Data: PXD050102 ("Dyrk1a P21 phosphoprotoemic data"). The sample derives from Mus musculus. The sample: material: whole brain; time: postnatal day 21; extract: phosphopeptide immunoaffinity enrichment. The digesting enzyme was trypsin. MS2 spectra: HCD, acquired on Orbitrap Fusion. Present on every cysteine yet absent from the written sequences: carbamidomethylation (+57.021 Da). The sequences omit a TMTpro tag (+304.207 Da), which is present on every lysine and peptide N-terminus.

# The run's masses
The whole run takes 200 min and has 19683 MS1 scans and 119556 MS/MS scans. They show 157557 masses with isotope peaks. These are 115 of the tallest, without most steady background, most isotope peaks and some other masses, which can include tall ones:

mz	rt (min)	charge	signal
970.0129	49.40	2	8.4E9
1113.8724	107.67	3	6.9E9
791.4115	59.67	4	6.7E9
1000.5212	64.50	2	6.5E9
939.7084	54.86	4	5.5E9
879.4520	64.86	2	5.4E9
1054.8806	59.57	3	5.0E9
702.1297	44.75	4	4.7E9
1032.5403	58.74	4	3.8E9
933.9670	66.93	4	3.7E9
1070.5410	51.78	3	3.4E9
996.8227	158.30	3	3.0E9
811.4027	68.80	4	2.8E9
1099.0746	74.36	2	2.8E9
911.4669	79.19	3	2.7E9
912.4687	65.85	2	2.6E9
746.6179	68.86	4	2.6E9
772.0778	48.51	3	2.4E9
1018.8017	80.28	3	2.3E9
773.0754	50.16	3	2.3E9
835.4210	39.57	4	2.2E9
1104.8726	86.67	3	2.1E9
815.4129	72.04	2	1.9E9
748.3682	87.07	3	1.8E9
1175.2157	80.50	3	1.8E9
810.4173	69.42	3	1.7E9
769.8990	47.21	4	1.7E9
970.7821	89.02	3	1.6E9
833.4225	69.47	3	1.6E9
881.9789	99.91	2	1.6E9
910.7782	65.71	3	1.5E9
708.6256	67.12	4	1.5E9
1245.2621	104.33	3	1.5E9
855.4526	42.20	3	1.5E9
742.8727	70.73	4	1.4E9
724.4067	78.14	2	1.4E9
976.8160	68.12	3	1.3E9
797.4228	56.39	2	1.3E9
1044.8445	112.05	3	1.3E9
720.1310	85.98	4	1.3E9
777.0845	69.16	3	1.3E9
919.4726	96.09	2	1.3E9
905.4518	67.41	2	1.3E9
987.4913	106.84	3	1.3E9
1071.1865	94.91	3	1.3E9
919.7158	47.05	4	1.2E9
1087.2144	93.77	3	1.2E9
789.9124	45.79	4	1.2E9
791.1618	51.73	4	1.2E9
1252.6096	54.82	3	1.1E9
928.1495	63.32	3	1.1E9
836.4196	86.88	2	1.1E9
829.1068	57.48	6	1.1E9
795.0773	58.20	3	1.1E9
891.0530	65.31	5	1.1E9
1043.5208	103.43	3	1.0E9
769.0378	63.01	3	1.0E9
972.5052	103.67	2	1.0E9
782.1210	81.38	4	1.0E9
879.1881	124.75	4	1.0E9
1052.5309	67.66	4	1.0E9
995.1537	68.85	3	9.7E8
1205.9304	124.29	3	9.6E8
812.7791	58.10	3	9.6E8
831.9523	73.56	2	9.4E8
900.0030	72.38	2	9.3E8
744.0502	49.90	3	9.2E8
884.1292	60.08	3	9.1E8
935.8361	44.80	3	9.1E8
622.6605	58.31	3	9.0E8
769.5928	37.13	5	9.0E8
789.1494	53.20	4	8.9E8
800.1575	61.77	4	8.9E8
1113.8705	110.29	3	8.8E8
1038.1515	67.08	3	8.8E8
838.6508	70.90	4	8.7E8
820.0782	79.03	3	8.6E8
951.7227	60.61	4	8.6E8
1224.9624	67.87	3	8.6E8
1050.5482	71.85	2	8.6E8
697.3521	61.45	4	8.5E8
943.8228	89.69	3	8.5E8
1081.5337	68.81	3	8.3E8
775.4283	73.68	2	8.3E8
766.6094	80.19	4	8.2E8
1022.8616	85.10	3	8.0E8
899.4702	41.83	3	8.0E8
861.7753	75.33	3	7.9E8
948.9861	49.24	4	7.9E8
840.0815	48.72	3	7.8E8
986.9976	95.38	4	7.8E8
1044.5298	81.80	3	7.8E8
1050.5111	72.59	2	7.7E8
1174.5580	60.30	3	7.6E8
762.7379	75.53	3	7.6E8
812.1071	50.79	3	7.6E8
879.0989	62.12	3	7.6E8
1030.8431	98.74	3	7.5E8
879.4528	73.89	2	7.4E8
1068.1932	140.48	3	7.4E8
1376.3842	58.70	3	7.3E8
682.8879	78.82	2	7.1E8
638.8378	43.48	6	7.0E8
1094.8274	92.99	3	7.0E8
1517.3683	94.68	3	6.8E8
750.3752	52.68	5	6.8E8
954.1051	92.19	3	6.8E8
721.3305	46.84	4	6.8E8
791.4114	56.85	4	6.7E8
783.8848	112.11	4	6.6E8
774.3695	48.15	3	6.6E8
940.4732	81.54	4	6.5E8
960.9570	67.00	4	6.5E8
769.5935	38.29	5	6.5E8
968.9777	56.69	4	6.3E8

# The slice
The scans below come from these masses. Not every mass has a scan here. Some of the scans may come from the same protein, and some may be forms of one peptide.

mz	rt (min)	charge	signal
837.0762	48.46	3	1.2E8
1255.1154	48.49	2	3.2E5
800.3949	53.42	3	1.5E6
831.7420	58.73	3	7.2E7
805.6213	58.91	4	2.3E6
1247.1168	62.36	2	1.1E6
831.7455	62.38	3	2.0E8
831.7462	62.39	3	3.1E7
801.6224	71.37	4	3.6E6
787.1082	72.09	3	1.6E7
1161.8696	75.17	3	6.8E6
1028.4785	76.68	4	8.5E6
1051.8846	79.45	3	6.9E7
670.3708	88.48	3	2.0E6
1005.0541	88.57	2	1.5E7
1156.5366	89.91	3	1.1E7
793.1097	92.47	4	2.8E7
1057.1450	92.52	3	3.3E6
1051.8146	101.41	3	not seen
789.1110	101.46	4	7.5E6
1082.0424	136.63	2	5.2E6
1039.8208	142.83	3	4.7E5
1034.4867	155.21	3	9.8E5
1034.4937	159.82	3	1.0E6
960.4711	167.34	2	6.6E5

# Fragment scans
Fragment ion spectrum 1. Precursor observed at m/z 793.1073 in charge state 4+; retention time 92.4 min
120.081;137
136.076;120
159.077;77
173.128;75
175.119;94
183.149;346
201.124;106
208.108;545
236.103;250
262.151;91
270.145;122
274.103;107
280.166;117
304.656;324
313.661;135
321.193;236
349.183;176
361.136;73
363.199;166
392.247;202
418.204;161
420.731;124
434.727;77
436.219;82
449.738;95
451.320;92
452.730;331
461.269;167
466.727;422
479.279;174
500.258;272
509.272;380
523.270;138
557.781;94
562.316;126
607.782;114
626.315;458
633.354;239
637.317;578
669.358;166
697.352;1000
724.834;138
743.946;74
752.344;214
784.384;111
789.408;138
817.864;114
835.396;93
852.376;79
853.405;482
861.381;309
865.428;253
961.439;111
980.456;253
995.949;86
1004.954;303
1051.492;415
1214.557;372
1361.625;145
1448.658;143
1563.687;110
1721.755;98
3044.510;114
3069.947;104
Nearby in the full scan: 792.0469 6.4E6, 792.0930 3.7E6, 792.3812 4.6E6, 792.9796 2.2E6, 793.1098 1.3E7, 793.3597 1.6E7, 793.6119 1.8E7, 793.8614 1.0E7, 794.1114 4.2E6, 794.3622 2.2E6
Peak annotations:
m/z 175.12: y1 +R
m/z 262.15: y2 +S
m/z 363.20: y3 +T
m/z 500.26: y4 +H
m/z 637.32: y5 +H
m/z 752.34: y6 +D
m/z 865.43: y7 +I
m/z 980.46: y8 +D
m/z 1051.49: y9 +A
m/z 1214.56: y10 +Y
m/z 607.78: y10²⁺
m/z 1361.63: y11 +F
m/z 724.83: y12²⁺ +S
m/z 1563.69: y13 +D
m/z 817.86: y14²⁺ +A
m/z 861.38: y15²⁺ +S
m/z 961.44: y17²⁺ +SI
m/z 1004.95: y18²⁺ +S
m/z 392.25: b1 +S
m/z 479.28: b2 +S
m/z 626.32: b3 +M(+15.99)
m/z 697.35: b4 +A
m/z 784.38: b5 +S
m/z 1448.66: b11
m/z 1721.76: b14 +SAD
m/z 852.38: y15-H2O²⁺
m/z 995.95: y18-H2O²⁺
m/z 461.27: b2-H2O
m/z 562.32: b3-CH4SO
m/z 633.35: b4-CH4SO
m/z 853.41: b6-H3PO4
m/z 669.36: a4
m/z 159.08: int AS
m/z 173.13: int IS-CO
m/z 201.12: int IS
m/z 274.10: int SAD
m/z 361.14: int SADS
m/z 120.08: immonium F
m/z 136.08: immonium Y
Assignment: SSM(+15.99)ASS(+79.97)PISSISADSFYADIDHHTSR
Match confidence: 95%

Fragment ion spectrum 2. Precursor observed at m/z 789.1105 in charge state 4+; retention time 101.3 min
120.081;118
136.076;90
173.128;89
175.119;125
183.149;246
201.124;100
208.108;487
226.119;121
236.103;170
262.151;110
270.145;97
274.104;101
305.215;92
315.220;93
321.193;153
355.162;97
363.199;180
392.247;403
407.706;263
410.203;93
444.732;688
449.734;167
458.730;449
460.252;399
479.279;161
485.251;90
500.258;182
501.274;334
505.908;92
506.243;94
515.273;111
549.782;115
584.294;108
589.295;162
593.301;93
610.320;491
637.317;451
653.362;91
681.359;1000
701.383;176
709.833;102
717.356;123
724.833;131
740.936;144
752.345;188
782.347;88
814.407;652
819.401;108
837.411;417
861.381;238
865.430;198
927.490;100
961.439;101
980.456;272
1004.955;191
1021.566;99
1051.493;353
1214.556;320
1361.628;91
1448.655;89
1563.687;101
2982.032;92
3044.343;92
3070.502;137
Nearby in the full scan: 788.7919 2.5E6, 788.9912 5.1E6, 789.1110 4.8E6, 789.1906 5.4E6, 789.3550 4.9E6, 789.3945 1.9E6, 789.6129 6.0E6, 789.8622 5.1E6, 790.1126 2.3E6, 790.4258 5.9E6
Relative to scan 1, the neutral mass is about 15.99 Da lighter. The peaks in common include scan 1's y9, y10, y11, y12²⁺, y13, y15²⁺, y17²⁺ and y18²⁺. Moved by the same mass: that scan's b3 to 610.32, b4 to 681.36.
Peak annotations:
m/z 175.12: y1 +R
m/z 262.15: y2 +S
m/z 363.20: y3 +T
m/z 500.26: y4 +H
m/z 637.32: y5 +H
m/z 752.35: y6 +D
m/z 865.43: y7 +I
m/z 980.46: y8 +D
m/z 1051.49: y9 +A
m/z 1214.56: y10 +Y
m/z 1361.63: y11 +F
m/z 1448.66: y12 +S
m/z 724.83: y12²⁺
m/z 1563.69: y13 +D
m/z 782.35: y13²⁺
m/z 861.38: y15²⁺ +SA
m/z 961.44: y17²⁺ +SI
m/z 1004.96: y18²⁺ +S
m/z 392.25: b1 +S
m/z 479.28: b2 +S
m/z 610.32: b3 +M
m/z 681.36: b4 +A
m/z 837.41: b6-H3PO4
m/z 653.36: a4
m/z 173.13: int IS-CO
m/z 201.12: int IS
m/z 274.10: int SAD
m/z 120.08: immonium F
m/z 136.08: immonium Y
m/z 305.22: intact tag
Assignment: SSMASS(+79.97)PISSISADSFYADIDHHTSR
Match confidence: 75%
Competing matches: SSMAS(+79.97)SPISSISADSFYADIDHHTSR - 20%

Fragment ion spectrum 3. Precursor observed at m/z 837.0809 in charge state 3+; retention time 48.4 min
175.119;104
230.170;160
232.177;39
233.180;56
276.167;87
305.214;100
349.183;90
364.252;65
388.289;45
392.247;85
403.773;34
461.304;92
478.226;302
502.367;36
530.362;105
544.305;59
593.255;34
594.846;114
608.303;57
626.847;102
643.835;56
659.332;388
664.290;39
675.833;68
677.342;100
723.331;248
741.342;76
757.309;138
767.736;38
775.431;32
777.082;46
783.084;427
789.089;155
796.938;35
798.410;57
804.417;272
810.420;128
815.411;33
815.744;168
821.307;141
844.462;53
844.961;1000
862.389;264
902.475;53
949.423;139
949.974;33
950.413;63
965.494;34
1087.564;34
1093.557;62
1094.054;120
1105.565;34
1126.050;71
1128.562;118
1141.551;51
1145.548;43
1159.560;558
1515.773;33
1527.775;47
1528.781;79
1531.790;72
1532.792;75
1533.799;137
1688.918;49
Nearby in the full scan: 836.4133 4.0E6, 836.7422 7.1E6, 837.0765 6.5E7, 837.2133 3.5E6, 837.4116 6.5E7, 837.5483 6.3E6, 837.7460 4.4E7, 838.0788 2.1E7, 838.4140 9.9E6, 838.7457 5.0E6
Peak annotations:
m/z 175.12: y1 +R
m/z 349.18: y3 +SS
m/z 478.23: y4 +E
m/z 593.26: y5 +D
m/z 664.29: y6 +A
m/z 862.39: y8 +PT
m/z 949.42: y9 +S
m/z 1159.56: y11 +PL
m/z 1688.92: y13 +PK
m/z 844.96: y13²⁺
m/z 902.48: y14²⁺ +D
m/z 392.25: b1 +S
m/z 821.31: b4 +M(+15.99)S(+79.97)D
m/z 675.83: b6²⁺ +PK
m/z 1141.55: y11-H2O
m/z 608.30: b3-H3PO4
m/z 723.33: b4-H3PO4
m/z 757.31: b4-CH4SO
m/z 626.85: b6-H3PO4²⁺
m/z 775.43: b9-H3PO4²⁺
m/z 815.41: b9-H2O²⁺
m/z 949.97: b12-H2O²⁺
m/z 364.25: a1
m/z 804.42: parent-H3PO4³⁺
m/z 815.74: parent-CH4SO³⁺
m/z 502.37: int PK-CO
m/z 530.36: int PK
m/z 305.21: intact tag
Assignment: SM(+15.99)S(+79.97)DPKPLSPTADESSR
Match confidence: 90%
Competing matches: S(+79.97)M(+15.99)SDPKPLSPTADESSR - 5%

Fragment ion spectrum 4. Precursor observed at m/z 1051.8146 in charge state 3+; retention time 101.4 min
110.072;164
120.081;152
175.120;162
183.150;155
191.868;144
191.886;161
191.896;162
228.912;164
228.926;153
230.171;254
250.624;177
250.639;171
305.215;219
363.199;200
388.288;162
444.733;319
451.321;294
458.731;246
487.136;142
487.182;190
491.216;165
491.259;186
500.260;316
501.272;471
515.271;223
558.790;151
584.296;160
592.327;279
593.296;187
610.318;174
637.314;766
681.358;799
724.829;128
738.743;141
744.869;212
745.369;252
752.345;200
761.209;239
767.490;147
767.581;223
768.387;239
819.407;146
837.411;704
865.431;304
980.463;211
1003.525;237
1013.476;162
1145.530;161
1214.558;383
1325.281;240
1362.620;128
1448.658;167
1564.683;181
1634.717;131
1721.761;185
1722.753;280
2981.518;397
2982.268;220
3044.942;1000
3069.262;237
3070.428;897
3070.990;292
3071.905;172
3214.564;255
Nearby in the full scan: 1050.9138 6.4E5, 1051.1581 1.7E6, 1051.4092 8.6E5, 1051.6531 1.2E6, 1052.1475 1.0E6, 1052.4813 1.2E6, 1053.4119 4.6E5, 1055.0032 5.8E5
Relative to scan 1, the neutral mass is about 15.98 Da lighter. The peaks in common include that scan's y3, y4, y5, y6, y7, y8, y10 and y12²⁺. Shifted by that mass: that scan's b4 to 681.36.
Peak annotations:
m/z 175.12: y1 +R
m/z 363.20: y3 +TS
m/z 500.26: y4 +H
m/z 637.31: y5 +H
m/z 752.35: y6 +D
m/z 865.43: y7 +I
m/z 980.46: y8 +D
m/z 1214.56: y10 +YA
m/z 1448.66: y12 +SF
m/z 724.83: y12²⁺
m/z 1634.72: y14 +AD
m/z 1721.76: y15 +S
m/z 610.32: b3 +SSM
m/z 681.36: b4 +A
m/z 768.39: b5 +S
m/z 1145.53: b8 +S(+79.97)PI
m/z 837.41: b6-H3PO4
m/z 110.07: immonium H
m/z 120.08: immonium F
m/z 305.22: intact tag
m/z 1722.75: y15 isotope
Assignment: SSMASS(+79.97)PISSISADSFYADIDHHTSR
Match confidence: 95%

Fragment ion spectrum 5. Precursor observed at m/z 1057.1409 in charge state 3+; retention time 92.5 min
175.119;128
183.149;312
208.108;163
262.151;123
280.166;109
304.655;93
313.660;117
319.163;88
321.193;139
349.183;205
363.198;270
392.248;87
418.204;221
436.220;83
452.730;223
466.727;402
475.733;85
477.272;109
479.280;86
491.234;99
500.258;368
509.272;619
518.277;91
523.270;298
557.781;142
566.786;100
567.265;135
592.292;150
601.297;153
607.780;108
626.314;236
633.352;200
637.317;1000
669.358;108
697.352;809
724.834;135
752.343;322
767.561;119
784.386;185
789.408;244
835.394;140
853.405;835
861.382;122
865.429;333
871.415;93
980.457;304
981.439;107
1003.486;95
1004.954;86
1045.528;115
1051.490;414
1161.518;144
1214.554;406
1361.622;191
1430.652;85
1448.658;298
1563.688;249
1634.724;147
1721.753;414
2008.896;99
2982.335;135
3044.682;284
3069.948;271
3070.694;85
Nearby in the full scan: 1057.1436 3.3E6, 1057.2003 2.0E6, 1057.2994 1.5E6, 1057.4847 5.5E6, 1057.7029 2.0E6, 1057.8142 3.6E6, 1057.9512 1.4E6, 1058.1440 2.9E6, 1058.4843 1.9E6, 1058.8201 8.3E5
Same neutral mass as scan 1, at another charge and at about the same time. Recurring here: scan 1's y9, y10, y10²⁺, y11, y12²⁺, y13, y15²⁺ and y18²⁺.
Peak annotations:
m/z 175.12: y1 +R
m/z 262.15: y2 +S
m/z 363.20: y3 +T
m/z 500.26: y4 +H
m/z 637.32: y5 +H
m/z 319.16: y5²⁺
m/z 752.34: y6 +D
m/z 865.43: y7 +I
m/z 980.46: y8 +D
m/z 1051.49: y9 +A
m/z 1214.55: y10 +Y
m/z 607.78: y10²⁺
m/z 1361.62: y11 +F
m/z 724.83: y12²⁺ +S
m/z 1563.69: y13 +D
m/z 1634.72: y14 +A
m/z 861.38: y15²⁺ +S
m/z 2008.90: y18 +SSI
m/z 1004.95: y18²⁺
m/z 392.25: b1 +S
m/z 479.28: b2 +S
m/z 626.31: b3 +M(+15.99)
m/z 697.35: b4 +A
m/z 784.39: b5 +S
m/z 1161.52: b8 +S(+79.97)PI
m/z 1448.66: b11 +SSI
m/z 1721.75: b14 +SAD
m/z 633.35: b4-CH4SO
m/z 853.41: b6-H3PO4
m/z 1430.65: b11-H2O
m/z 669.36: a4
Assignment: SSM(+15.99)ASS(+79.97)PISSISADSFYADIDHHTSR
Match confidence: 98%

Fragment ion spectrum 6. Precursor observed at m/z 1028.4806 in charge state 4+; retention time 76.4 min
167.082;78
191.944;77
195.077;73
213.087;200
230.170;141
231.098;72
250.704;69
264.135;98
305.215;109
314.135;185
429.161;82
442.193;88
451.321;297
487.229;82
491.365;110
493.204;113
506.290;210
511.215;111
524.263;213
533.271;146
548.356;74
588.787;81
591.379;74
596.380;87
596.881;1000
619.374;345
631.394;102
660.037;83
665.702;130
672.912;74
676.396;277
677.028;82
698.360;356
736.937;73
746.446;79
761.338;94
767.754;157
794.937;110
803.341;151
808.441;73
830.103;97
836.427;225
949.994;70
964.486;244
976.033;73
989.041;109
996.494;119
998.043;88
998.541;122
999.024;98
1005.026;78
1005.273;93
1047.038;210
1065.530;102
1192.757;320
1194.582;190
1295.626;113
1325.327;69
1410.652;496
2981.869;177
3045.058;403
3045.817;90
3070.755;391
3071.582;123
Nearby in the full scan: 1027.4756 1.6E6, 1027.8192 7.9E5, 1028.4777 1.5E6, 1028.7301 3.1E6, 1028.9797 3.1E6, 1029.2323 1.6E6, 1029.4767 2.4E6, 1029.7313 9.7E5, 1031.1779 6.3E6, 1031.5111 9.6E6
Peak annotations:
m/z 451.32: y1 +K
m/z 548.36: y4²⁺ +PKD
m/z 1192.76: y5 +P
m/z 596.88: y5²⁺
m/z 794.94: y9²⁺
m/z 1047.04: y13²⁺
m/z 698.36: y13³⁺
m/z 506.29: b3 +GGS
m/z 619.37: b4 +L
m/z 676.40: b5 +G
m/z 836.43: b6 +C
m/z 964.49: b7 +Q
m/z 1065.53: b8 +T
m/z 1194.58: b9 +E
m/z 1295.63: b10 +T
m/z 1410.65: b11 +D
m/z 631.39: y6-H3PO4²⁺
m/z 998.04: y13-H3PO4²⁺
m/z 591.38: a4
m/z 213.09: int DP
m/z 231.10: int TE
m/z 314.14: int TDP
m/z 429.16: int TDPD
m/z 442.19: int PDTQ
m/z 305.22: intact tag
m/z 998.54: y13-H3PO4²⁺ isotope
Assignment: GGSLGCQTETDPDTQS(+79.97)PPYM(+15.99)GATS(+79.97)PPKDK
Match confidence: 90%
Competing matches: GGSLGCQTETDPDT(+79.97)QSPPYM(+15.99)GATS(+79.97)PPKDK - 5%

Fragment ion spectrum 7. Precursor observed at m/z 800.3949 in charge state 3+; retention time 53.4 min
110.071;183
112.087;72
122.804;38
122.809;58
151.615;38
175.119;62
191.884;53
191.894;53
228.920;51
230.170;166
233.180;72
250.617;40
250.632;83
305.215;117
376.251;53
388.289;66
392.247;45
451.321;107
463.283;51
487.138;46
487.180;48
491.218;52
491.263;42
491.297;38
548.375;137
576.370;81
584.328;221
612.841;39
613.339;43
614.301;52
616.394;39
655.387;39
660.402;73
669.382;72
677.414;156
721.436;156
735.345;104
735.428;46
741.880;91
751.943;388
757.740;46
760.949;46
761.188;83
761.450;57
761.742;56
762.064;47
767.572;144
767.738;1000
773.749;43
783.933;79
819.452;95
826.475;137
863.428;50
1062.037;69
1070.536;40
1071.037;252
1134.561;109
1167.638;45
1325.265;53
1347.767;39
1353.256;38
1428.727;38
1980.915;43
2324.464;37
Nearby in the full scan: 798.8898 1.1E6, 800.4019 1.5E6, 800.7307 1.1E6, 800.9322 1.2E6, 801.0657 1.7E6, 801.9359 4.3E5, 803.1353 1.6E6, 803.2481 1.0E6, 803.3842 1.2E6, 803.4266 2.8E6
Peak annotations:
m/z 175.12: y1 +R
m/z 392.25: b1 +S
m/z 463.28: b2 +A
m/z 576.37: b3 +L
m/z 819.45: b5 +QD
m/z 1134.56: b8 +EAD
m/z 783.93: b9²⁺ +K
m/z 735.35: y7-H3PO4
m/z 1167.64: y8-H3PO4
m/z 584.33: y8-H3PO4²⁺
m/z 741.88: y11-H3PO4²⁺
m/z 863.43: y13-H3PO4²⁺
m/z 548.38: a3
m/z 767.74: parent-H3PO4³⁺
m/z 112.09: immonium R-NH3
m/z 305.22: intact tag
Assignment: SALQDEADKPYSS(+79.97)GSR
Match confidence: 35%
Competing matches: SALQDEADKPYS(+79.97)SGSR - 35%; SALQDEADKPYSSGS(+79.97)R - 20%

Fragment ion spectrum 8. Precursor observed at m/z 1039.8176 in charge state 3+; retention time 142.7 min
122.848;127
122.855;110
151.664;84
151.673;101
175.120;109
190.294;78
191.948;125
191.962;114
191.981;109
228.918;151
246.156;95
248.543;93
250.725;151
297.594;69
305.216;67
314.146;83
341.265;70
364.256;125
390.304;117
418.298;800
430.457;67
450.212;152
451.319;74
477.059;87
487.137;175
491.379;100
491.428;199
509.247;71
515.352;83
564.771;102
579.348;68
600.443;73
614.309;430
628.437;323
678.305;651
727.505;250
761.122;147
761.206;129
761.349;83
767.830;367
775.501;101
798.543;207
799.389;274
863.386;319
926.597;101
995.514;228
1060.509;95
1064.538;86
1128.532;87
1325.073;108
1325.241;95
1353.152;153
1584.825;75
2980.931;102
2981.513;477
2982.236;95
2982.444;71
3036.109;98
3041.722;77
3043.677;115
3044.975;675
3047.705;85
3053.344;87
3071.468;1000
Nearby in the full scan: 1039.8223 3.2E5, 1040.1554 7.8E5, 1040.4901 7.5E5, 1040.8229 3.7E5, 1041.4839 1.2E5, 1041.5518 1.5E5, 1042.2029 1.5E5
Peak annotations:
m/z 175.12: y1 +R
m/z 246.16: y2 +A
m/z 450.21: y4 +GM(+15.99)
m/z 678.31: y6 +PM
m/z 863.39: y8 +GQ
m/z 418.30: b1 +I
m/z 515.35: b2 +P
m/z 628.44: b3 +I
m/z 727.51: b4 +V
m/z 798.54: b5 +A
m/z 926.60: b6 +Q
m/z 614.31: y6-CH4SO
m/z 799.39: y8-CH4SO
m/z 995.51: y10-CH4SO
m/z 1128.53: y11-H3PO4
m/z 564.77: y11-H3PO4²⁺
m/z 390.30: a1
m/z 600.44: a3
m/z 314.15: int AQN
m/z 305.22: intact tag
Assignment: IPIVAQNSEEES(+79.97)PLS(+79.97)PVGQPMGM(+15.99)AR
Match confidence: 55%
Competing matches: IPIVAQNS(+79.97)EEESPLS(+79.97)PVGQPMGM(+15.99)AR - 40%

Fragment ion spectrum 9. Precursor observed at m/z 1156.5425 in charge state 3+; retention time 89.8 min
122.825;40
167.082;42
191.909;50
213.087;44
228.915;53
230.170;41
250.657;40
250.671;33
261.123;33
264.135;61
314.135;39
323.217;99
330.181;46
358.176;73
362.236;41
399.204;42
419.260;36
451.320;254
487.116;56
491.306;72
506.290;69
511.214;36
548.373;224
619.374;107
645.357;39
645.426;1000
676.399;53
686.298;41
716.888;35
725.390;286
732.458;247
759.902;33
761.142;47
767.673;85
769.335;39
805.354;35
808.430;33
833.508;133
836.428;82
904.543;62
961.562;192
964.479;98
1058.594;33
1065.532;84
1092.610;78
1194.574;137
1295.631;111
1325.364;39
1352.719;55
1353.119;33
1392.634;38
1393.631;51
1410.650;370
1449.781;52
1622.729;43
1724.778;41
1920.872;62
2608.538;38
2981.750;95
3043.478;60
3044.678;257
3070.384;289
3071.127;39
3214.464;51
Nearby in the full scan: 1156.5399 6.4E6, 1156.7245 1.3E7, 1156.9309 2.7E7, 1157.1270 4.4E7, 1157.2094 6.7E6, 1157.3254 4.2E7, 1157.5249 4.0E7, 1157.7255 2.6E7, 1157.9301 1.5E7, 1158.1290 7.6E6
Relative to scan 6, the neutral mass is about 643.29 Da lighter. Recurring here: scan 6's b5, b6, b7, b8, b9, b10, b11 and y1. Moved by the same mass, divided by the ion's charge: scan 6's y13²⁺ to 725.39 (y11²⁺ here).
Peak annotations:
m/z 451.32: y1 +K
m/z 548.37: y2 +P
m/z 645.43: y3 +P
m/z 323.22: y3²⁺
m/z 732.46: y4 +S
m/z 833.51: y5 +T
m/z 904.54: y6 +A
m/z 961.56: y7 +G
m/z 1092.61: y8 +M
m/z 1352.72: y10 +PY
m/z 1449.78: y11 +P
m/z 725.39: y11²⁺
m/z 362.24: b1 +G
m/z 419.26: b2 +G
m/z 506.29: b3 +S
m/z 619.37: b4 +L
m/z 676.40: b5 +G
m/z 836.43: b6 +C
m/z 964.48: b7 +Q
m/z 1065.53: b8 +T
m/z 1194.57: b9 +E
m/z 1295.63: b10 +T
m/z 1410.65: b11 +D
m/z 1622.73: b13 +PD
m/z 759.90: y12-H3PO4²⁺
m/z 1392.63: b11-H2O
m/z 1393.63: b11-NH3
m/z 1920.87: b16-H3PO4
m/z 808.43: a6
m/z 213.09: int DP
m/z 261.12: int PY
m/z 314.14: int TDP
m/z 358.18: int PPY
Assignment: GGSLGCQTETDPDTQS(+79.97)PPYMGATSPPK
Match confidence: 95%

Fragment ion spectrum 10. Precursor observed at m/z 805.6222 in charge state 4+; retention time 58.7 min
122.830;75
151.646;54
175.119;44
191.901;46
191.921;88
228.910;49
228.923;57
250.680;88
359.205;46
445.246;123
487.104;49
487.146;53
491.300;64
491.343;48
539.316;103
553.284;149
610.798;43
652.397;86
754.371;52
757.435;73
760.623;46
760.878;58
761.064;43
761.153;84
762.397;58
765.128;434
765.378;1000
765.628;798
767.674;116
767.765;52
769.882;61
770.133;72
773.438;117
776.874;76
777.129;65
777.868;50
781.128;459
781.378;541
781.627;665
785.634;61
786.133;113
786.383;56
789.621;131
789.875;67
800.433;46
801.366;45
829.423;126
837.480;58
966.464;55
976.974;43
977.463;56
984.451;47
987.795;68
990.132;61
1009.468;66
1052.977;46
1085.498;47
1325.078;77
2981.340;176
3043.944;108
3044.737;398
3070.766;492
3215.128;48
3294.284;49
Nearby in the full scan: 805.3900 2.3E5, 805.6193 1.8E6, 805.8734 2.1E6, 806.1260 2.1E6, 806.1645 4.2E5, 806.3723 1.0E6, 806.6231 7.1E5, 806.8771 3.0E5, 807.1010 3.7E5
Peak annotations:
m/z 175.12: y1 +R
m/z 359.21: y3 +PS
m/z 445.25: y8²⁺
m/z 553.28: y10²⁺ +SE
m/z 610.80: y11²⁺ +D
m/z 539.32: b2 +AY
m/z 652.40: b3 +L
m/z 837.48: b5 +QG
m/z 2981.34: b24-CH4SO
m/z 781.13: parent-H3PO4⁴⁺
m/z 789.62: parent-CH4SO⁴⁺
m/z 801.37: parent-NH3⁴⁺
m/z 781.38: parent-H3PO4⁴⁺ isotope
m/z 781.63: parent-H3PO4⁴⁺ 2nd isotope
m/z 789.88: parent-CH4SO⁴⁺ isotope
Assignment: AYLQGVAEDRDY(+79.97)M(+15.99)SDSEVSSTRPSR
Match confidence: 75%
Competing matches: AYLQGVAEDRDYM(+15.99)S(+79.97)DSEVSSTRPSR - 10%

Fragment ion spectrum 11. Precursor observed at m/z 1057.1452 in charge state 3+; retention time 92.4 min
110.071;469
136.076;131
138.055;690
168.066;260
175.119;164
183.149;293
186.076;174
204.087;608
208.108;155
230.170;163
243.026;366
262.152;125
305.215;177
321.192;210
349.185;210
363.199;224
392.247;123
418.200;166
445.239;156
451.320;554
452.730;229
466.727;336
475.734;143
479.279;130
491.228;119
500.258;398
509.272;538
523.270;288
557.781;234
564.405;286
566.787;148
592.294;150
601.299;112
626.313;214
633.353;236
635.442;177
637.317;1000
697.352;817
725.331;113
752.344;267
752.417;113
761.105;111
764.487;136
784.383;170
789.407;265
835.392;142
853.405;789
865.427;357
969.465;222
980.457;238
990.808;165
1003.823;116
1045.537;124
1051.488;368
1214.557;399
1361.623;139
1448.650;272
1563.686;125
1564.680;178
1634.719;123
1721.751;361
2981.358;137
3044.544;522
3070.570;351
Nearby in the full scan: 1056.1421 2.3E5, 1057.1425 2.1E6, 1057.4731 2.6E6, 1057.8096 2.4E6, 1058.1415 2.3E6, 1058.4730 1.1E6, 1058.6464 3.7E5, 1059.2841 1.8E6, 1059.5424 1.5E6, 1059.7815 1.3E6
Same precursor as scan 5 and at about the same time. The peaks in common include scan 5's y6, y7, y8, y9, y10, y11, y13 and y14.
Peak annotations:
m/z 175.12: y1 +R
m/z 262.15: y2 +S
m/z 363.20: y3 +T
m/z 500.26: y4 +H
m/z 637.32: y5 +H
m/z 752.34: y6 +D
m/z 865.43: y7 +I
m/z 980.46: y8 +D
m/z 1051.49: y9 +A
m/z 1214.56: y10 +Y
m/z 1361.62: y11 +F
m/z 1563.69: y13 +DS
m/z 1634.72: y14 +A
m/z 392.25: b1 +S
m/z 479.28: b2 +S
m/z 626.31: b3 +M(+15.99)
m/z 697.35: b4 +A
m/z 784.38: b5 +S
m/z 1721.75: b14
m/z 633.35: b4-CH4SO
m/z 853.41: b6-H3PO4
m/z 110.07: immonium H
m/z 136.08: immonium Y
m/z 305.22: intact tag
m/z 1564.68: y13 isotope
Assignment: SSM(+15.99)ASS(+79.97)PISSISADSFYADIDHHTSR
Match confidence: 95%

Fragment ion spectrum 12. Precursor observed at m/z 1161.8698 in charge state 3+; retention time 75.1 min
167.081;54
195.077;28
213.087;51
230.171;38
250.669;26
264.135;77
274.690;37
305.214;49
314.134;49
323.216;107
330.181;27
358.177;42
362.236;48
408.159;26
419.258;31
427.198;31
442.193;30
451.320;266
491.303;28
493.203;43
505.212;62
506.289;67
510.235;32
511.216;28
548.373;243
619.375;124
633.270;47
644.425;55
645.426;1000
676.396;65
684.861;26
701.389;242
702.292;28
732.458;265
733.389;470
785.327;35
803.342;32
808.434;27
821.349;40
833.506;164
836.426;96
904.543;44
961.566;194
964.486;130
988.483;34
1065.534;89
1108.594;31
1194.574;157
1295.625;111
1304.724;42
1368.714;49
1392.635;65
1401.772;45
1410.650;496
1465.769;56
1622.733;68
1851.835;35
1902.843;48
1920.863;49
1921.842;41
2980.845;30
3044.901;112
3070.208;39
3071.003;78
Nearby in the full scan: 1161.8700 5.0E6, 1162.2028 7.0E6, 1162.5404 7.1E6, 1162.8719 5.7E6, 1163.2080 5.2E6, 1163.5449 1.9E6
Against scan 9, this peptide measures about 15.98 Da heavier. The peaks in common include that scan's y1, y2, y3, y3²⁺, y4, y5, y6 and y7. Moved by the same mass, divided by the ion's charge: that scan's y8 to 1108.59, y10 to 1368.71, y11 to 1465.77, y11²⁺ to 733.39.
Peak annotations:
m/z 451.32: y1 +K
m/z 548.37: y2 +P
m/z 274.69: y2²⁺
m/z 645.43: y3 +P
m/z 323.22: y3²⁺
m/z 732.46: y4 +S
m/z 833.51: y5 +T
m/z 904.54: y6 +A
m/z 961.57: y7 +G
m/z 1108.59: y8 +M(+15.99)
m/z 1368.71: y10 +PY
m/z 684.86: y10²⁺
m/z 1465.77: y11 +P
m/z 733.39: y11²⁺
m/z 362.24: b1 +G
m/z 419.26: b2 +G
m/z 506.29: b3 +S
m/z 619.38: b4 +L
m/z 676.40: b5 +G
m/z 836.43: b6 +C
m/z 964.49: b7 +Q
m/z 1065.53: b8 +T
m/z 1194.57: b9 +E
m/z 1295.63: b10 +T
m/z 1410.65: b11 +D
m/z 1622.73: b13 +PD
m/z 1851.84: b15 +TQ
m/z 1304.72: y10-CH4SO
m/z 1401.77: y11-CH4SO
m/z 701.39: y11-CH4SO²⁺
m/z 1392.64: b11-H2O
m/z 1920.86: b16-H3PO4
m/z 808.43: a6
m/z 213.09: int DP
m/z 314.13: int TDP
m/z 358.18: int PPY
m/z 408.16: int PYM(+15.99)
m/z 442.19: int PDTQ
m/z 505.21: int PPYM(+15.99)
m/z 633.27: int PPYM(+15.99)GA
m/z 305.21: intact tag
Assignment: GGSLGCQTETDPDTQS(+79.97)PPYM(+15.99)GATSPPK
Match confidence: 95%

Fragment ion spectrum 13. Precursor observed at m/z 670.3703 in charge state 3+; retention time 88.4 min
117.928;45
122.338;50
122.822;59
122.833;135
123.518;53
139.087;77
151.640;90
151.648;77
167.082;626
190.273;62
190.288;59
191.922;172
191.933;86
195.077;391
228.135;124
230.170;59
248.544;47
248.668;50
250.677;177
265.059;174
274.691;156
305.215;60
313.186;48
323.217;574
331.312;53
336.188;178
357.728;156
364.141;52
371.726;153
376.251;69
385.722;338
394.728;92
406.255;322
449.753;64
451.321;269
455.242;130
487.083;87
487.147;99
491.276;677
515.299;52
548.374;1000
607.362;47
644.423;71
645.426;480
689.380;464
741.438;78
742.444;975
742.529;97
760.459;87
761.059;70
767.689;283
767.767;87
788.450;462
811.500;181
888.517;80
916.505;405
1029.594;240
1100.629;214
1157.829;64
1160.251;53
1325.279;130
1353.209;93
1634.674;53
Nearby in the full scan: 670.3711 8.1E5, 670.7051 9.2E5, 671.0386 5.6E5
Peak annotations:
m/z 451.32: y1 +K
m/z 548.37: y2 +P
m/z 274.69: y2²⁺
m/z 645.43: y3 +P
m/z 323.22: y3²⁺
m/z 455.24: y5²⁺ +PS(+79.97)
m/z 376.25: b1 +A
m/z 491.28: b2 +D
m/z 689.38: b4 +PT
m/z 788.45: b5 +V
m/z 916.51: b6 +Q
m/z 1029.59: b7 +L
m/z 1100.63: b8 +A
m/z 357.73: y4-H3PO4²⁺
m/z 811.50: y5-H3PO4
m/z 406.26: y5-H3PO4²⁺
m/z 760.46: a5
m/z 888.52: a6
m/z 228.14: int VQ
m/z 265.06: int PS(+79.97)
m/z 313.19: int QLA
m/z 305.22: intact tag
Assignment: ADPTVQLAPS(+79.97)PPK
Match confidence: 99%

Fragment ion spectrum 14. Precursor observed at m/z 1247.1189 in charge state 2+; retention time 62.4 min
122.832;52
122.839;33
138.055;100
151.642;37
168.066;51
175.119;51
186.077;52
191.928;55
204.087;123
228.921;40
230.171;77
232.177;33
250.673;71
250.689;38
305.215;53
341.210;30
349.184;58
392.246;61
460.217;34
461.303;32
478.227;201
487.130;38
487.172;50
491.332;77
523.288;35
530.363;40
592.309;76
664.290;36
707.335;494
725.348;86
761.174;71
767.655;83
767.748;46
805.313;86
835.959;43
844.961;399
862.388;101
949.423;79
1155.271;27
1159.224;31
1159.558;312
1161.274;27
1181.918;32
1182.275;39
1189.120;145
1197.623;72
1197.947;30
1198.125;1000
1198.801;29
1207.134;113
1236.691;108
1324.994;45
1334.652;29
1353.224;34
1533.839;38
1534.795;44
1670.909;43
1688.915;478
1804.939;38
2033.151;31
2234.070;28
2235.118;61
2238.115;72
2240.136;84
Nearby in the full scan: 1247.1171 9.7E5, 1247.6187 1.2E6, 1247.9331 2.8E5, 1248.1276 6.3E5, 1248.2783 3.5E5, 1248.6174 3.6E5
Relative to scan 3, this peptide measures about 16.00 Da lighter. Shared peaks include that scan's y3, y4, y6, y8, y9, y11, y13 and y13²⁺. Shifted by that mass: that scan's b4 to 805.31.
Peak annotations:
m/z 175.12: y1 +R
m/z 349.18: y3 +SS
m/z 478.23: y4 +E
m/z 664.29: y6 +AD
m/z 862.39: y8 +PT
m/z 949.42: y9 +S
m/z 1159.56: y11 +PL
m/z 1688.92: y13 +PK
m/z 844.96: y13²⁺
m/z 392.25: b1 +S
m/z 523.29: b2 +M
m/z 805.31: b4 +S(+79.97)D
m/z 460.22: y4-H2O
m/z 1670.91: y13-H2O
m/z 835.96: y13-H2O²⁺
m/z 592.31: b3-H3PO4
m/z 707.34: b4-H3PO4
m/z 1236.69: b6-H3PO4
m/z 1198.13: parent-H3PO4²⁺
m/z 530.36: int PK
m/z 305.22: intact tag
Assignment: SMS(+79.97)DPKPLSPTADESSR
Match confidence: 99%

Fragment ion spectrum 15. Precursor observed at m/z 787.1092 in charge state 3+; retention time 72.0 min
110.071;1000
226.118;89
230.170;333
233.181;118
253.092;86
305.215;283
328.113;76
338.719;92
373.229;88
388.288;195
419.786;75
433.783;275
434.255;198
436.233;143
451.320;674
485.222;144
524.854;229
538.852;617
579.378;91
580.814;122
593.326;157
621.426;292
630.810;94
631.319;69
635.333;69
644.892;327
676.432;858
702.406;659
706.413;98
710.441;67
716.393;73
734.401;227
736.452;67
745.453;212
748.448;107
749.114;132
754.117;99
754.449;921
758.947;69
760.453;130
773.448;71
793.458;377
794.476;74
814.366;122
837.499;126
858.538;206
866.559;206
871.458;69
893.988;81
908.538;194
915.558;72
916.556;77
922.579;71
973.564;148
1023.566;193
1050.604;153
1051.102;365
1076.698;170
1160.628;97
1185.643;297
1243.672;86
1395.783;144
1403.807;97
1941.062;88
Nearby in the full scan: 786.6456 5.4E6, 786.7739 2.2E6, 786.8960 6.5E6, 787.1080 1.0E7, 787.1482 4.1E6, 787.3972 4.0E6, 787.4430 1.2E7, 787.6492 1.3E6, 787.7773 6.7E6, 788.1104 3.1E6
Peak annotations:
m/z 451.32: y1 +K
m/z 579.38: y2 +Q
m/z 676.43: y3 +P
m/z 338.72: y3²⁺
m/z 434.26: b1 +E
m/z 866.56: b2 +K
m/z 433.78: b2²⁺
m/z 1076.70: b4 +PL
m/z 538.85: b4²⁺
m/z 644.89: b6²⁺ +PD
m/z 1403.81: b7 +D
m/z 702.41: b7²⁺
m/z 758.95: b8²⁺ +I
m/z 745.45: y4-H3PO4
m/z 373.23: y4-H3PO4²⁺
m/z 858.54: y5-H3PO4
m/z 973.56: y6-H3PO4
m/z 1185.64: y8-H3PO4
m/z 593.33: y8-H3PO4²⁺
m/z 1395.78: y10-H3PO4
m/z 793.46: b9-H3PO4²⁺
m/z 754.45: parent-H3PO4³⁺
m/z 226.12: int PQ
m/z 328.11: int PDD
m/z 305.22: intact tag
Assignment: EKPLPDDIS(+79.97)PQK
Match confidence: 99%

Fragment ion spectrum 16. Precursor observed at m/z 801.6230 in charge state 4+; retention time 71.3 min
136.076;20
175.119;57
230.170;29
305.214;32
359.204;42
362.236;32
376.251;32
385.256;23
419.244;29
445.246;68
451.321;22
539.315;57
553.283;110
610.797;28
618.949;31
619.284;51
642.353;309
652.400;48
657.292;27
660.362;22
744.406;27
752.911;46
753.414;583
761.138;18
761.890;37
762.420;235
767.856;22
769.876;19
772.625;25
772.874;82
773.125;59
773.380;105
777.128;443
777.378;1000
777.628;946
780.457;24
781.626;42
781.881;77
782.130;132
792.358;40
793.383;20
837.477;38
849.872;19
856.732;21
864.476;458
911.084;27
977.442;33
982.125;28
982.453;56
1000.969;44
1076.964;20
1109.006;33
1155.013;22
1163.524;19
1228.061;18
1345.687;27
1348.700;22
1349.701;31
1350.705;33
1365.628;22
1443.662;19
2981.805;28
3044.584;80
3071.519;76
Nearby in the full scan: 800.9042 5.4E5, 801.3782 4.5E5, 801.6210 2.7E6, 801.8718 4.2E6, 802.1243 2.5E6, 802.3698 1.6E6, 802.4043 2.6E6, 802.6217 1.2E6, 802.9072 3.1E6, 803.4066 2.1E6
Peak annotations:
m/z 175.12: y1 +R
m/z 359.20: y3 +PS
m/z 445.25: y8²⁺
m/z 553.28: y10²⁺ +SE
m/z 610.80: y11²⁺ +D
m/z 376.25: b1 +A
m/z 539.32: b2 +Y
m/z 652.40: b3 +L
m/z 780.46: b4 +Q
m/z 837.48: b5 +G
m/z 761.89: b11²⁺
m/z 792.36: y14-H3PO4²⁺
m/z 849.87: y15-H3PO4²⁺
m/z 1163.52: y21-H3PO4²⁺
m/z 1365.63: y24-H3PO4²⁺
m/z 1000.97: b15-H3PO4²⁺
m/z 1109.01: b17-H3PO4²⁺
m/z 777.13: parent-H3PO4⁴⁺
m/z 136.08: immonium Y
m/z 305.21: intact tag
m/z 777.38: parent-H3PO4⁴⁺ isotope
m/z 777.63: parent-H3PO4⁴⁺ 2nd isotope
Assignment: AYLQGVAEDRDYMS(+79.97)DSEVSSTRPSR
Match confidence: 99%

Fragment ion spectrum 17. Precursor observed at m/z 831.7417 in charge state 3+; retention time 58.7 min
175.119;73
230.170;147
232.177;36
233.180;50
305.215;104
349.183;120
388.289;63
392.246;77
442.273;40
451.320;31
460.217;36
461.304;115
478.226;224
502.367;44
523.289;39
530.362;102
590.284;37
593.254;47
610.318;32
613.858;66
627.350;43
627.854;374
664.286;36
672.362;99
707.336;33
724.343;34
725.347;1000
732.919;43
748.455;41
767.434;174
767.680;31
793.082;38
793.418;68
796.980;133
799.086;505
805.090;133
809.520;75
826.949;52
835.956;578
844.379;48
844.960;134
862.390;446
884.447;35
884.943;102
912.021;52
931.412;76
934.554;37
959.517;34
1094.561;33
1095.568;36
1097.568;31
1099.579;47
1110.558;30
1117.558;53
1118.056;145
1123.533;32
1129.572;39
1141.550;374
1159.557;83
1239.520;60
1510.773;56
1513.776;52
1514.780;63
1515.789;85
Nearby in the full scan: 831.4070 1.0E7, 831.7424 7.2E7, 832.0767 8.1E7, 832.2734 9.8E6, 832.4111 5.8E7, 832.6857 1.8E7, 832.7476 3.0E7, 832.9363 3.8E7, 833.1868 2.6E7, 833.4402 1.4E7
Same neutral mass as scan 14, at another charge, but 4 min earlier. A modification may sit on another residue here, which would move the fragments between the two sites. Shared peaks include that scan's b1, b2, y1, y3, y4, y6 and y8.
Peak annotations:
m/z 175.12: y1 +R
m/z 349.18: y3 +SS
m/z 478.23: y4 +E
m/z 593.25: y5 +D
m/z 664.29: y6 +A
m/z 862.39: y8 +PT
m/z 1239.52: y11 +PLS(+79.97)
m/z 884.94: y13²⁺ +PK
m/z 392.25: b1 +S
m/z 523.29: b2 +M
m/z 610.32: b3 +S
m/z 725.35: b4 +D
m/z 627.85: b6²⁺ +PK
m/z 732.92: b8²⁺ +PL
m/z 460.22: y4-H2O
m/z 844.38: y8-H2O
m/z 931.41: y9-H3PO4
m/z 1141.55: y11-H3PO4
m/z 835.96: y13-H3PO4²⁺
m/z 707.34: b4-H2O
m/z 767.43: b9-H3PO4²⁺
m/z 959.52: b13-H3PO4²⁺
m/z 799.09: parent-H3PO4³⁺
m/z 502.37: int PK-CO
m/z 530.36: int PK
m/z 305.22: intact tag
Assignment: SMSDPKPLS(+79.97)PTADESSR
Match confidence: 99%

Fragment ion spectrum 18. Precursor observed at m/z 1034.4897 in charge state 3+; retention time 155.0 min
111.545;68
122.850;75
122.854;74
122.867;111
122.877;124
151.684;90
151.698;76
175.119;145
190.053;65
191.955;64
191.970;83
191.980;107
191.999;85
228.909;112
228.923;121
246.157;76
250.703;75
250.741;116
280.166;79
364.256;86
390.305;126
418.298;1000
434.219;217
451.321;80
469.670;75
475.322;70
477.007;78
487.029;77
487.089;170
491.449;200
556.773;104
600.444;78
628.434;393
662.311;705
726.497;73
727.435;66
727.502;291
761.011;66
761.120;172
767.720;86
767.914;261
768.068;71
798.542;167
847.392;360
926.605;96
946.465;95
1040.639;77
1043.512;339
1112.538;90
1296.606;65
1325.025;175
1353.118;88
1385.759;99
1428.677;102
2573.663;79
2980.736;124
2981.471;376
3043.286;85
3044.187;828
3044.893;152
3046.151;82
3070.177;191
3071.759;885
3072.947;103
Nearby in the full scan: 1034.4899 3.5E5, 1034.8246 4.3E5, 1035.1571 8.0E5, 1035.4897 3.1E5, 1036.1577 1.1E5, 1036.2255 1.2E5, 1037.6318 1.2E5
Peak annotations:
m/z 175.12: y1 +R
m/z 246.16: y2 +A
m/z 434.22: y4 +GM
m/z 662.31: y6 +PM
m/z 847.39: y8 +GQ
m/z 946.47: y9 +V
m/z 1043.51: y10 +P
m/z 418.30: b1 +I
m/z 628.43: b3 +PI
m/z 727.50: b4 +V
m/z 798.54: b5 +A
m/z 926.61: b6 +Q
m/z 1040.64: b7 +N
m/z 1385.76: b10 +SEE
m/z 1112.54: y11-H3PO4
m/z 556.77: y11-H3PO4²⁺
m/z 390.31: a1
m/z 600.44: a3
Assignment: IPIVAQNSEEES(+79.97)PLS(+79.97)PVGQPMGMAR
Match confidence: 95%

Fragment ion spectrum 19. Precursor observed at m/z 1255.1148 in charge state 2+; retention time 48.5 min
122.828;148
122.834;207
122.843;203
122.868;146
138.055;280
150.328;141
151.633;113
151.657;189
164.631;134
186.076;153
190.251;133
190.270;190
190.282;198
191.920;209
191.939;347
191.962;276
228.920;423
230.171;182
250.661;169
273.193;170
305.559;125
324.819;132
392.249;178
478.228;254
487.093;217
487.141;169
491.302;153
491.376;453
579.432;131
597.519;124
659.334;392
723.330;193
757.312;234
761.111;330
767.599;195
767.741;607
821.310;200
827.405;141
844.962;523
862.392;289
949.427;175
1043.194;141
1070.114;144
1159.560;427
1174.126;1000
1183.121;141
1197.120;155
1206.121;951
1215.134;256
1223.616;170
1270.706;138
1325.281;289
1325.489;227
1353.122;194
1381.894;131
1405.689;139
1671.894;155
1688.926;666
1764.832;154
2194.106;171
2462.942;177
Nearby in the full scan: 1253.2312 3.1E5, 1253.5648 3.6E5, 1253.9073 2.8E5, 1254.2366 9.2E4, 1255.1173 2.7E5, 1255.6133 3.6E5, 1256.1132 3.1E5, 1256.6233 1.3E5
Same neutral mass as scan 3, at another charge and at about the same time. The peaks in common include that scan's b1, b4, y4, y8, y9, y11, y13 and y13²⁺.
Peak annotations:
m/z 478.23: y4
m/z 862.39: y8
m/z 949.43: y9 +S
m/z 1159.56: y11 +PL
m/z 1688.93: y13 +PK
m/z 844.96: y13²⁺
m/z 392.25: b1 +S
m/z 821.31: b4 +M(+15.99)S(+79.97)D
m/z 1671.89: y13-NH3
m/z 723.33: b4-H3PO4
m/z 757.31: b4-CH4SO
m/z 1206.12: parent-H3PO4²⁺
Assignment: SM(+15.99)S(+79.97)DPKPLSPTADESSR
Match confidence: 80%
Competing matches: S(+79.97)M(+15.99)SDPKPLSPTADESSR - 10%

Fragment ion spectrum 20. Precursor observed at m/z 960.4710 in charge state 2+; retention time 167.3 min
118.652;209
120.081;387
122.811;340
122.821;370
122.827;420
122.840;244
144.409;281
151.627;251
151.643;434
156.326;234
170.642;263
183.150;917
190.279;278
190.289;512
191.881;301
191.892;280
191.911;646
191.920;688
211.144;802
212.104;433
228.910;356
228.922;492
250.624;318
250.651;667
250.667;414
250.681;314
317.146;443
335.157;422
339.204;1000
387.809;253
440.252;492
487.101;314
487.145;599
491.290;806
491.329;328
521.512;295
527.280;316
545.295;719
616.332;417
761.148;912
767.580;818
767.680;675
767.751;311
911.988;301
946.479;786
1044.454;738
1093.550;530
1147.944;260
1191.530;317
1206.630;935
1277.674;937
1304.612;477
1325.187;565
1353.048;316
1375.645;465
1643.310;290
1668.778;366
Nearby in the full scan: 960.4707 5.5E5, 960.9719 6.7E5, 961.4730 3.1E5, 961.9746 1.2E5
Peak annotations:
m/z 335.16: y3 +QTS
m/z 545.30: y5 +PL
m/z 616.33: y6 +A
m/z 1044.45: b6
m/z 1191.53: b7 +F
m/z 1304.61: b8 +L
m/z 1375.65: b9 +A
m/z 317.15: y3-H2O
m/z 527.28: y5-H2O
m/z 946.48: b6-H3PO4
m/z 1093.55: b7-H3PO4
m/z 1206.63: b8-H3PO4
m/z 1277.67: b9-H3PO4
m/z 339.20: int PLQ
m/z 440.25: int PLQT
m/z 120.08: immonium F
Assignment: SQEVT(+79.97)DFLAPLQTS
Match confidence: 75%
Competing matches: S(+79.97)QEVTDFLAPLQTS - 5%

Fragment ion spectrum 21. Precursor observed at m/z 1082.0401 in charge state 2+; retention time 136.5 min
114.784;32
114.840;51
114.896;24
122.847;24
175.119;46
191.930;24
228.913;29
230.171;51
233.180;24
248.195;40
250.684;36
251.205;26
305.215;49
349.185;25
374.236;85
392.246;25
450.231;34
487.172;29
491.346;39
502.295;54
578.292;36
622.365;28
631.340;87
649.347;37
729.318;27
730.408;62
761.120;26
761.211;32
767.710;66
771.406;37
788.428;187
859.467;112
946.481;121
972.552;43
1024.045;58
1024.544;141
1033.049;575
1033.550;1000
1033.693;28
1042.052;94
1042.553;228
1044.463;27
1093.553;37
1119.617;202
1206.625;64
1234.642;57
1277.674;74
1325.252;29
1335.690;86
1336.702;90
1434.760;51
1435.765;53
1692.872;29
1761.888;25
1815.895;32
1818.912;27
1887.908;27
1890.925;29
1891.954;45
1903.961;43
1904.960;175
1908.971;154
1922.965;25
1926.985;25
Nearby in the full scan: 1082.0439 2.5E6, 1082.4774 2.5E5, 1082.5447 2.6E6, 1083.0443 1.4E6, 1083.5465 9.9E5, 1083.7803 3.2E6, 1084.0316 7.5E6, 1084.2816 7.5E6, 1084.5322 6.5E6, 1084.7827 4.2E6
Peak annotations:
m/z 175.12: y1 +R
m/z 349.19: y3 +SS
m/z 450.23: y4 +T
m/z 578.29: y5 +Q
m/z 788.43: y7 +PL
m/z 859.47: y8 +A
m/z 972.55: y9 +L
m/z 1119.62: y10 +F
m/z 1234.64: y11 +D
m/z 1335.69: y12 +T
m/z 1434.76: y13 +V
m/z 729.32: b3 +S(+79.97)QE
m/z 1044.46: b6 +VTD
m/z 771.41: y7-NH3
m/z 502.30: b2-H3PO4
m/z 631.34: b3-H3PO4
m/z 730.41: b4-H3PO4
m/z 946.48: b6-H3PO4
m/z 1093.55: b7-H3PO4
m/z 1206.63: b8-H3PO4
m/z 1277.67: b9-H3PO4
m/z 1033.05: parent-H3PO4²⁺
m/z 305.22: intact tag
m/z 1033.55: parent-H3PO4²⁺ isotope
m/z 1336.70: y12 isotope
m/z 1435.77: y13 isotope
Assignment: S(+79.97)QEVTDFLAPLQTSSR
Match confidence: 99%

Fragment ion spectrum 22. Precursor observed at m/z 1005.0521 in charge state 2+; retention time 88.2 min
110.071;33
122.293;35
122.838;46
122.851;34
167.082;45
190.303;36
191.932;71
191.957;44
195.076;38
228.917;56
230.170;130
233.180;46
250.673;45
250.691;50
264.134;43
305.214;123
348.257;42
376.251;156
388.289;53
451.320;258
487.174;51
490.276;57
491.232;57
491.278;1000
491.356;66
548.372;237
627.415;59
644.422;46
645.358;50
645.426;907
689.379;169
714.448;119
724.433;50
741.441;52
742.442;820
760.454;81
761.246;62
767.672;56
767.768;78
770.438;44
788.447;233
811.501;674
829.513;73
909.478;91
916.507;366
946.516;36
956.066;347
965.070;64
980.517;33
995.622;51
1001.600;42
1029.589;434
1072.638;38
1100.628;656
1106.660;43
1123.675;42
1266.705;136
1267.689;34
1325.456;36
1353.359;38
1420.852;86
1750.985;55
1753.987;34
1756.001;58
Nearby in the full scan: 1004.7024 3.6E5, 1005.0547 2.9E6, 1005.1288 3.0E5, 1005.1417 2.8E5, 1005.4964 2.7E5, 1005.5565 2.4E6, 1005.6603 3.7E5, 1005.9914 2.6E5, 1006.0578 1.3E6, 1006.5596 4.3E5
The same neutral mass as scan 13, at another charge and at about the same time. Shared peaks include scan 13's b4, b5, b6, b7, b8, y1, y2 and y3.
Peak annotations:
m/z 451.32: y1 +K
m/z 548.37: y2 +P
m/z 645.43: y3 +P
m/z 909.48: y5 +PS(+79.97)
m/z 980.52: y6 +A
m/z 376.25: b1 +A
m/z 491.28: b2 +D
m/z 689.38: b4 +PT
m/z 788.45: b5 +V
m/z 916.51: b6 +Q
m/z 1029.59: b7 +L
m/z 1100.63: b8 +A
m/z 627.42: y3-H2O
m/z 714.45: y4-H3PO4
m/z 811.50: y5-H3PO4
m/z 995.62: y7-H3PO4
m/z 1123.68: y8-H3PO4
m/z 1420.85: y11-H3PO4
m/z 770.44: b5-H2O
m/z 1266.71: b10-H3PO4
m/z 348.26: a1
m/z 760.45: a5
m/z 1001.60: a7
m/z 1072.64: a8
m/z 956.07: parent-H3PO4²⁺
m/z 305.21: intact tag
Assignment: ADPTVQLAPS(+79.97)PPK
Match confidence: 99%

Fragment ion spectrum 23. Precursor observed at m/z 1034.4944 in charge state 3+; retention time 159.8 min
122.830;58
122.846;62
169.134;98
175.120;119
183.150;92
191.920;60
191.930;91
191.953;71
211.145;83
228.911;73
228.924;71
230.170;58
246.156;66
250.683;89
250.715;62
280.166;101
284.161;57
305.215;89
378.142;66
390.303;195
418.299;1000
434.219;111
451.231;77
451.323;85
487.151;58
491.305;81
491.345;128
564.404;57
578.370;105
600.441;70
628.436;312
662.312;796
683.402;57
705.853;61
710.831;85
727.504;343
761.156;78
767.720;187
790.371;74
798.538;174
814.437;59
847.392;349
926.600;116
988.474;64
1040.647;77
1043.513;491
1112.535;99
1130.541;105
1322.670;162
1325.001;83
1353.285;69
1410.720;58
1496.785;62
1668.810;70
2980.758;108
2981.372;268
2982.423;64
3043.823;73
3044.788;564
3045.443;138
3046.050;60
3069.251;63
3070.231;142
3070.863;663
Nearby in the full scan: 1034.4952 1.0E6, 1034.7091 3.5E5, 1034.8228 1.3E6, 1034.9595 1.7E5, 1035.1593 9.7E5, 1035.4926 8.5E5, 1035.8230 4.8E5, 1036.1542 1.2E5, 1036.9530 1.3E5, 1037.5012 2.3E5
The same precursor as scan 18, but 5 min later. A modification may sit on another residue here, which would move the fragments between the two sites. Shared peaks include that scan's b6, b7, y1, y2, y4, y6, y8 and y10.
Peak annotations:
m/z 175.12: y1 +R
m/z 246.16: y2 +A
m/z 434.22: y4 +GM
m/z 662.31: y6 +PM
m/z 790.37: y7 +Q
m/z 847.39: y8 +G
m/z 1043.51: y10 +PV
m/z 710.83: y13²⁺ +PLS(+79.97)
m/z 418.30: b1 +I
m/z 628.44: b3 +PI
m/z 727.50: b4 +V
m/z 798.54: b5 +A
m/z 926.60: b6 +Q
m/z 1040.65: b7 +N
m/z 1112.54: y11-H3PO4
m/z 1322.67: y13-H3PO4
m/z 1496.79: b11-H3PO4
m/z 390.30: a1
m/z 600.44: a3
m/z 183.15: int PI-CO
m/z 211.15: int PI
m/z 378.14: int PLS(+79.97)
m/z 305.22: intact tag
Assignment: IPIVAQNS(+79.97)EEESPLS(+79.97)PVGQPMGMAR
Match confidence: 50%
Competing matches: IPIVAQNSEEES(+79.97)PLS(+79.97)PVGQPMGMAR - 45%

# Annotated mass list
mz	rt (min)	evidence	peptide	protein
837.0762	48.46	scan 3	SM(+15.99)S(+79.97)DPKPLSPTADESSR (site uncertain)	Pclo
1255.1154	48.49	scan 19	SM(+15.99)S(+79.97)DPKPLSPTADESSR (site uncertain)	Pclo
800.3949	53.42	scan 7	SALQDEADKPYSS(+79.97)GSR (site uncertain)	Pclo
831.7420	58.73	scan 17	SMSDPKPLS(+79.97)PTADESSR	Pclo
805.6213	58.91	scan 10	AYLQGVAEDRDY(+79.97)M(+15.99)SDSEVSSTRPSR (site uncertain)	Pclo
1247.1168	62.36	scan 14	SMS(+79.97)DPKPLSPTADESSR	Pclo
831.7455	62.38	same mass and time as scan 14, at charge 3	SMS(+79.97)DPKPLSPTADESSR	Pclo
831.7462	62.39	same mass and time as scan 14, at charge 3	SMS(+79.97)DPKPLSPTADESSR	Pclo
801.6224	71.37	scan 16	AYLQGVAEDRDYMS(+79.97)DSEVSSTRPSR	Pclo
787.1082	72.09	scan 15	EKPLPDDIS(+79.97)PQK	Pclo
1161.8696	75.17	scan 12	GGSLGCQTETDPDTQS(+79.97)PPYM(+15.99)GATSPPK	Pclo
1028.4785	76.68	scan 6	GGSLGCQTETDPDTQS(+79.97)PPYM(+15.99)GATS(+79.97)PPKDK (site uncertain)	Pclo
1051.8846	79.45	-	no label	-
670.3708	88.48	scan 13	ADPTVQLAPS(+79.97)PPK	Pclo
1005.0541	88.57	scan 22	ADPTVQLAPS(+79.97)PPK	Pclo
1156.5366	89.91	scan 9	GGSLGCQTETDPDTQS(+79.97)PPYMGATSPPK	Pclo
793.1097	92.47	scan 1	SSM(+15.99)ASS(+79.97)PISSISADSFYADIDHHTSR	Pclo
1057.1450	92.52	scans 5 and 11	SSM(+15.99)ASS(+79.97)PISSISADSFYADIDHHTSR	Pclo
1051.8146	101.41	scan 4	SSMASS(+79.97)PISSISADSFYADIDHHTSR	Pclo
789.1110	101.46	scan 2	SSMASS(+79.97)PISSISADSFYADIDHHTSR (site uncertain)	Pclo
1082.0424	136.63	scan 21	S(+79.97)QEVTDFLAPLQTSSR	Pclo
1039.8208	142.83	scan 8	IPIVAQNSEEES(+79.97)PLS(+79.97)PVGQPMGM(+15.99)AR (site uncertain)	Pclo
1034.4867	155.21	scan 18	IPIVAQNSEEES(+79.97)PLS(+79.97)PVGQPMGMAR	Pclo
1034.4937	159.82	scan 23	IPIVAQNS(+79.97)EEESPLS(+79.97)PVGQPMGMAR (site uncertain)	Pclo
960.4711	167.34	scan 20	SQEVT(+79.97)DFLAPLQTS (uncertain)	Pclo, if the peptide is right

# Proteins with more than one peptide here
- Scans 1, 2, 3, 4, 5, 6, 7, 8, 9, 10, 11, 12, 13, 14, 15, 16, 17, 18, 19, 21, 22 and 23: 10 peptides of Protein piccolo (Pclo, Q9QYX7). These scans cover residues 3491-3519, 3536-3548, 3574-3585, 3608-3624, 3750-3774, 3947-3972, 4016-4031, 4201-4216 and 4279-4303 of its 5068 residues. Scan 20 may belong here too.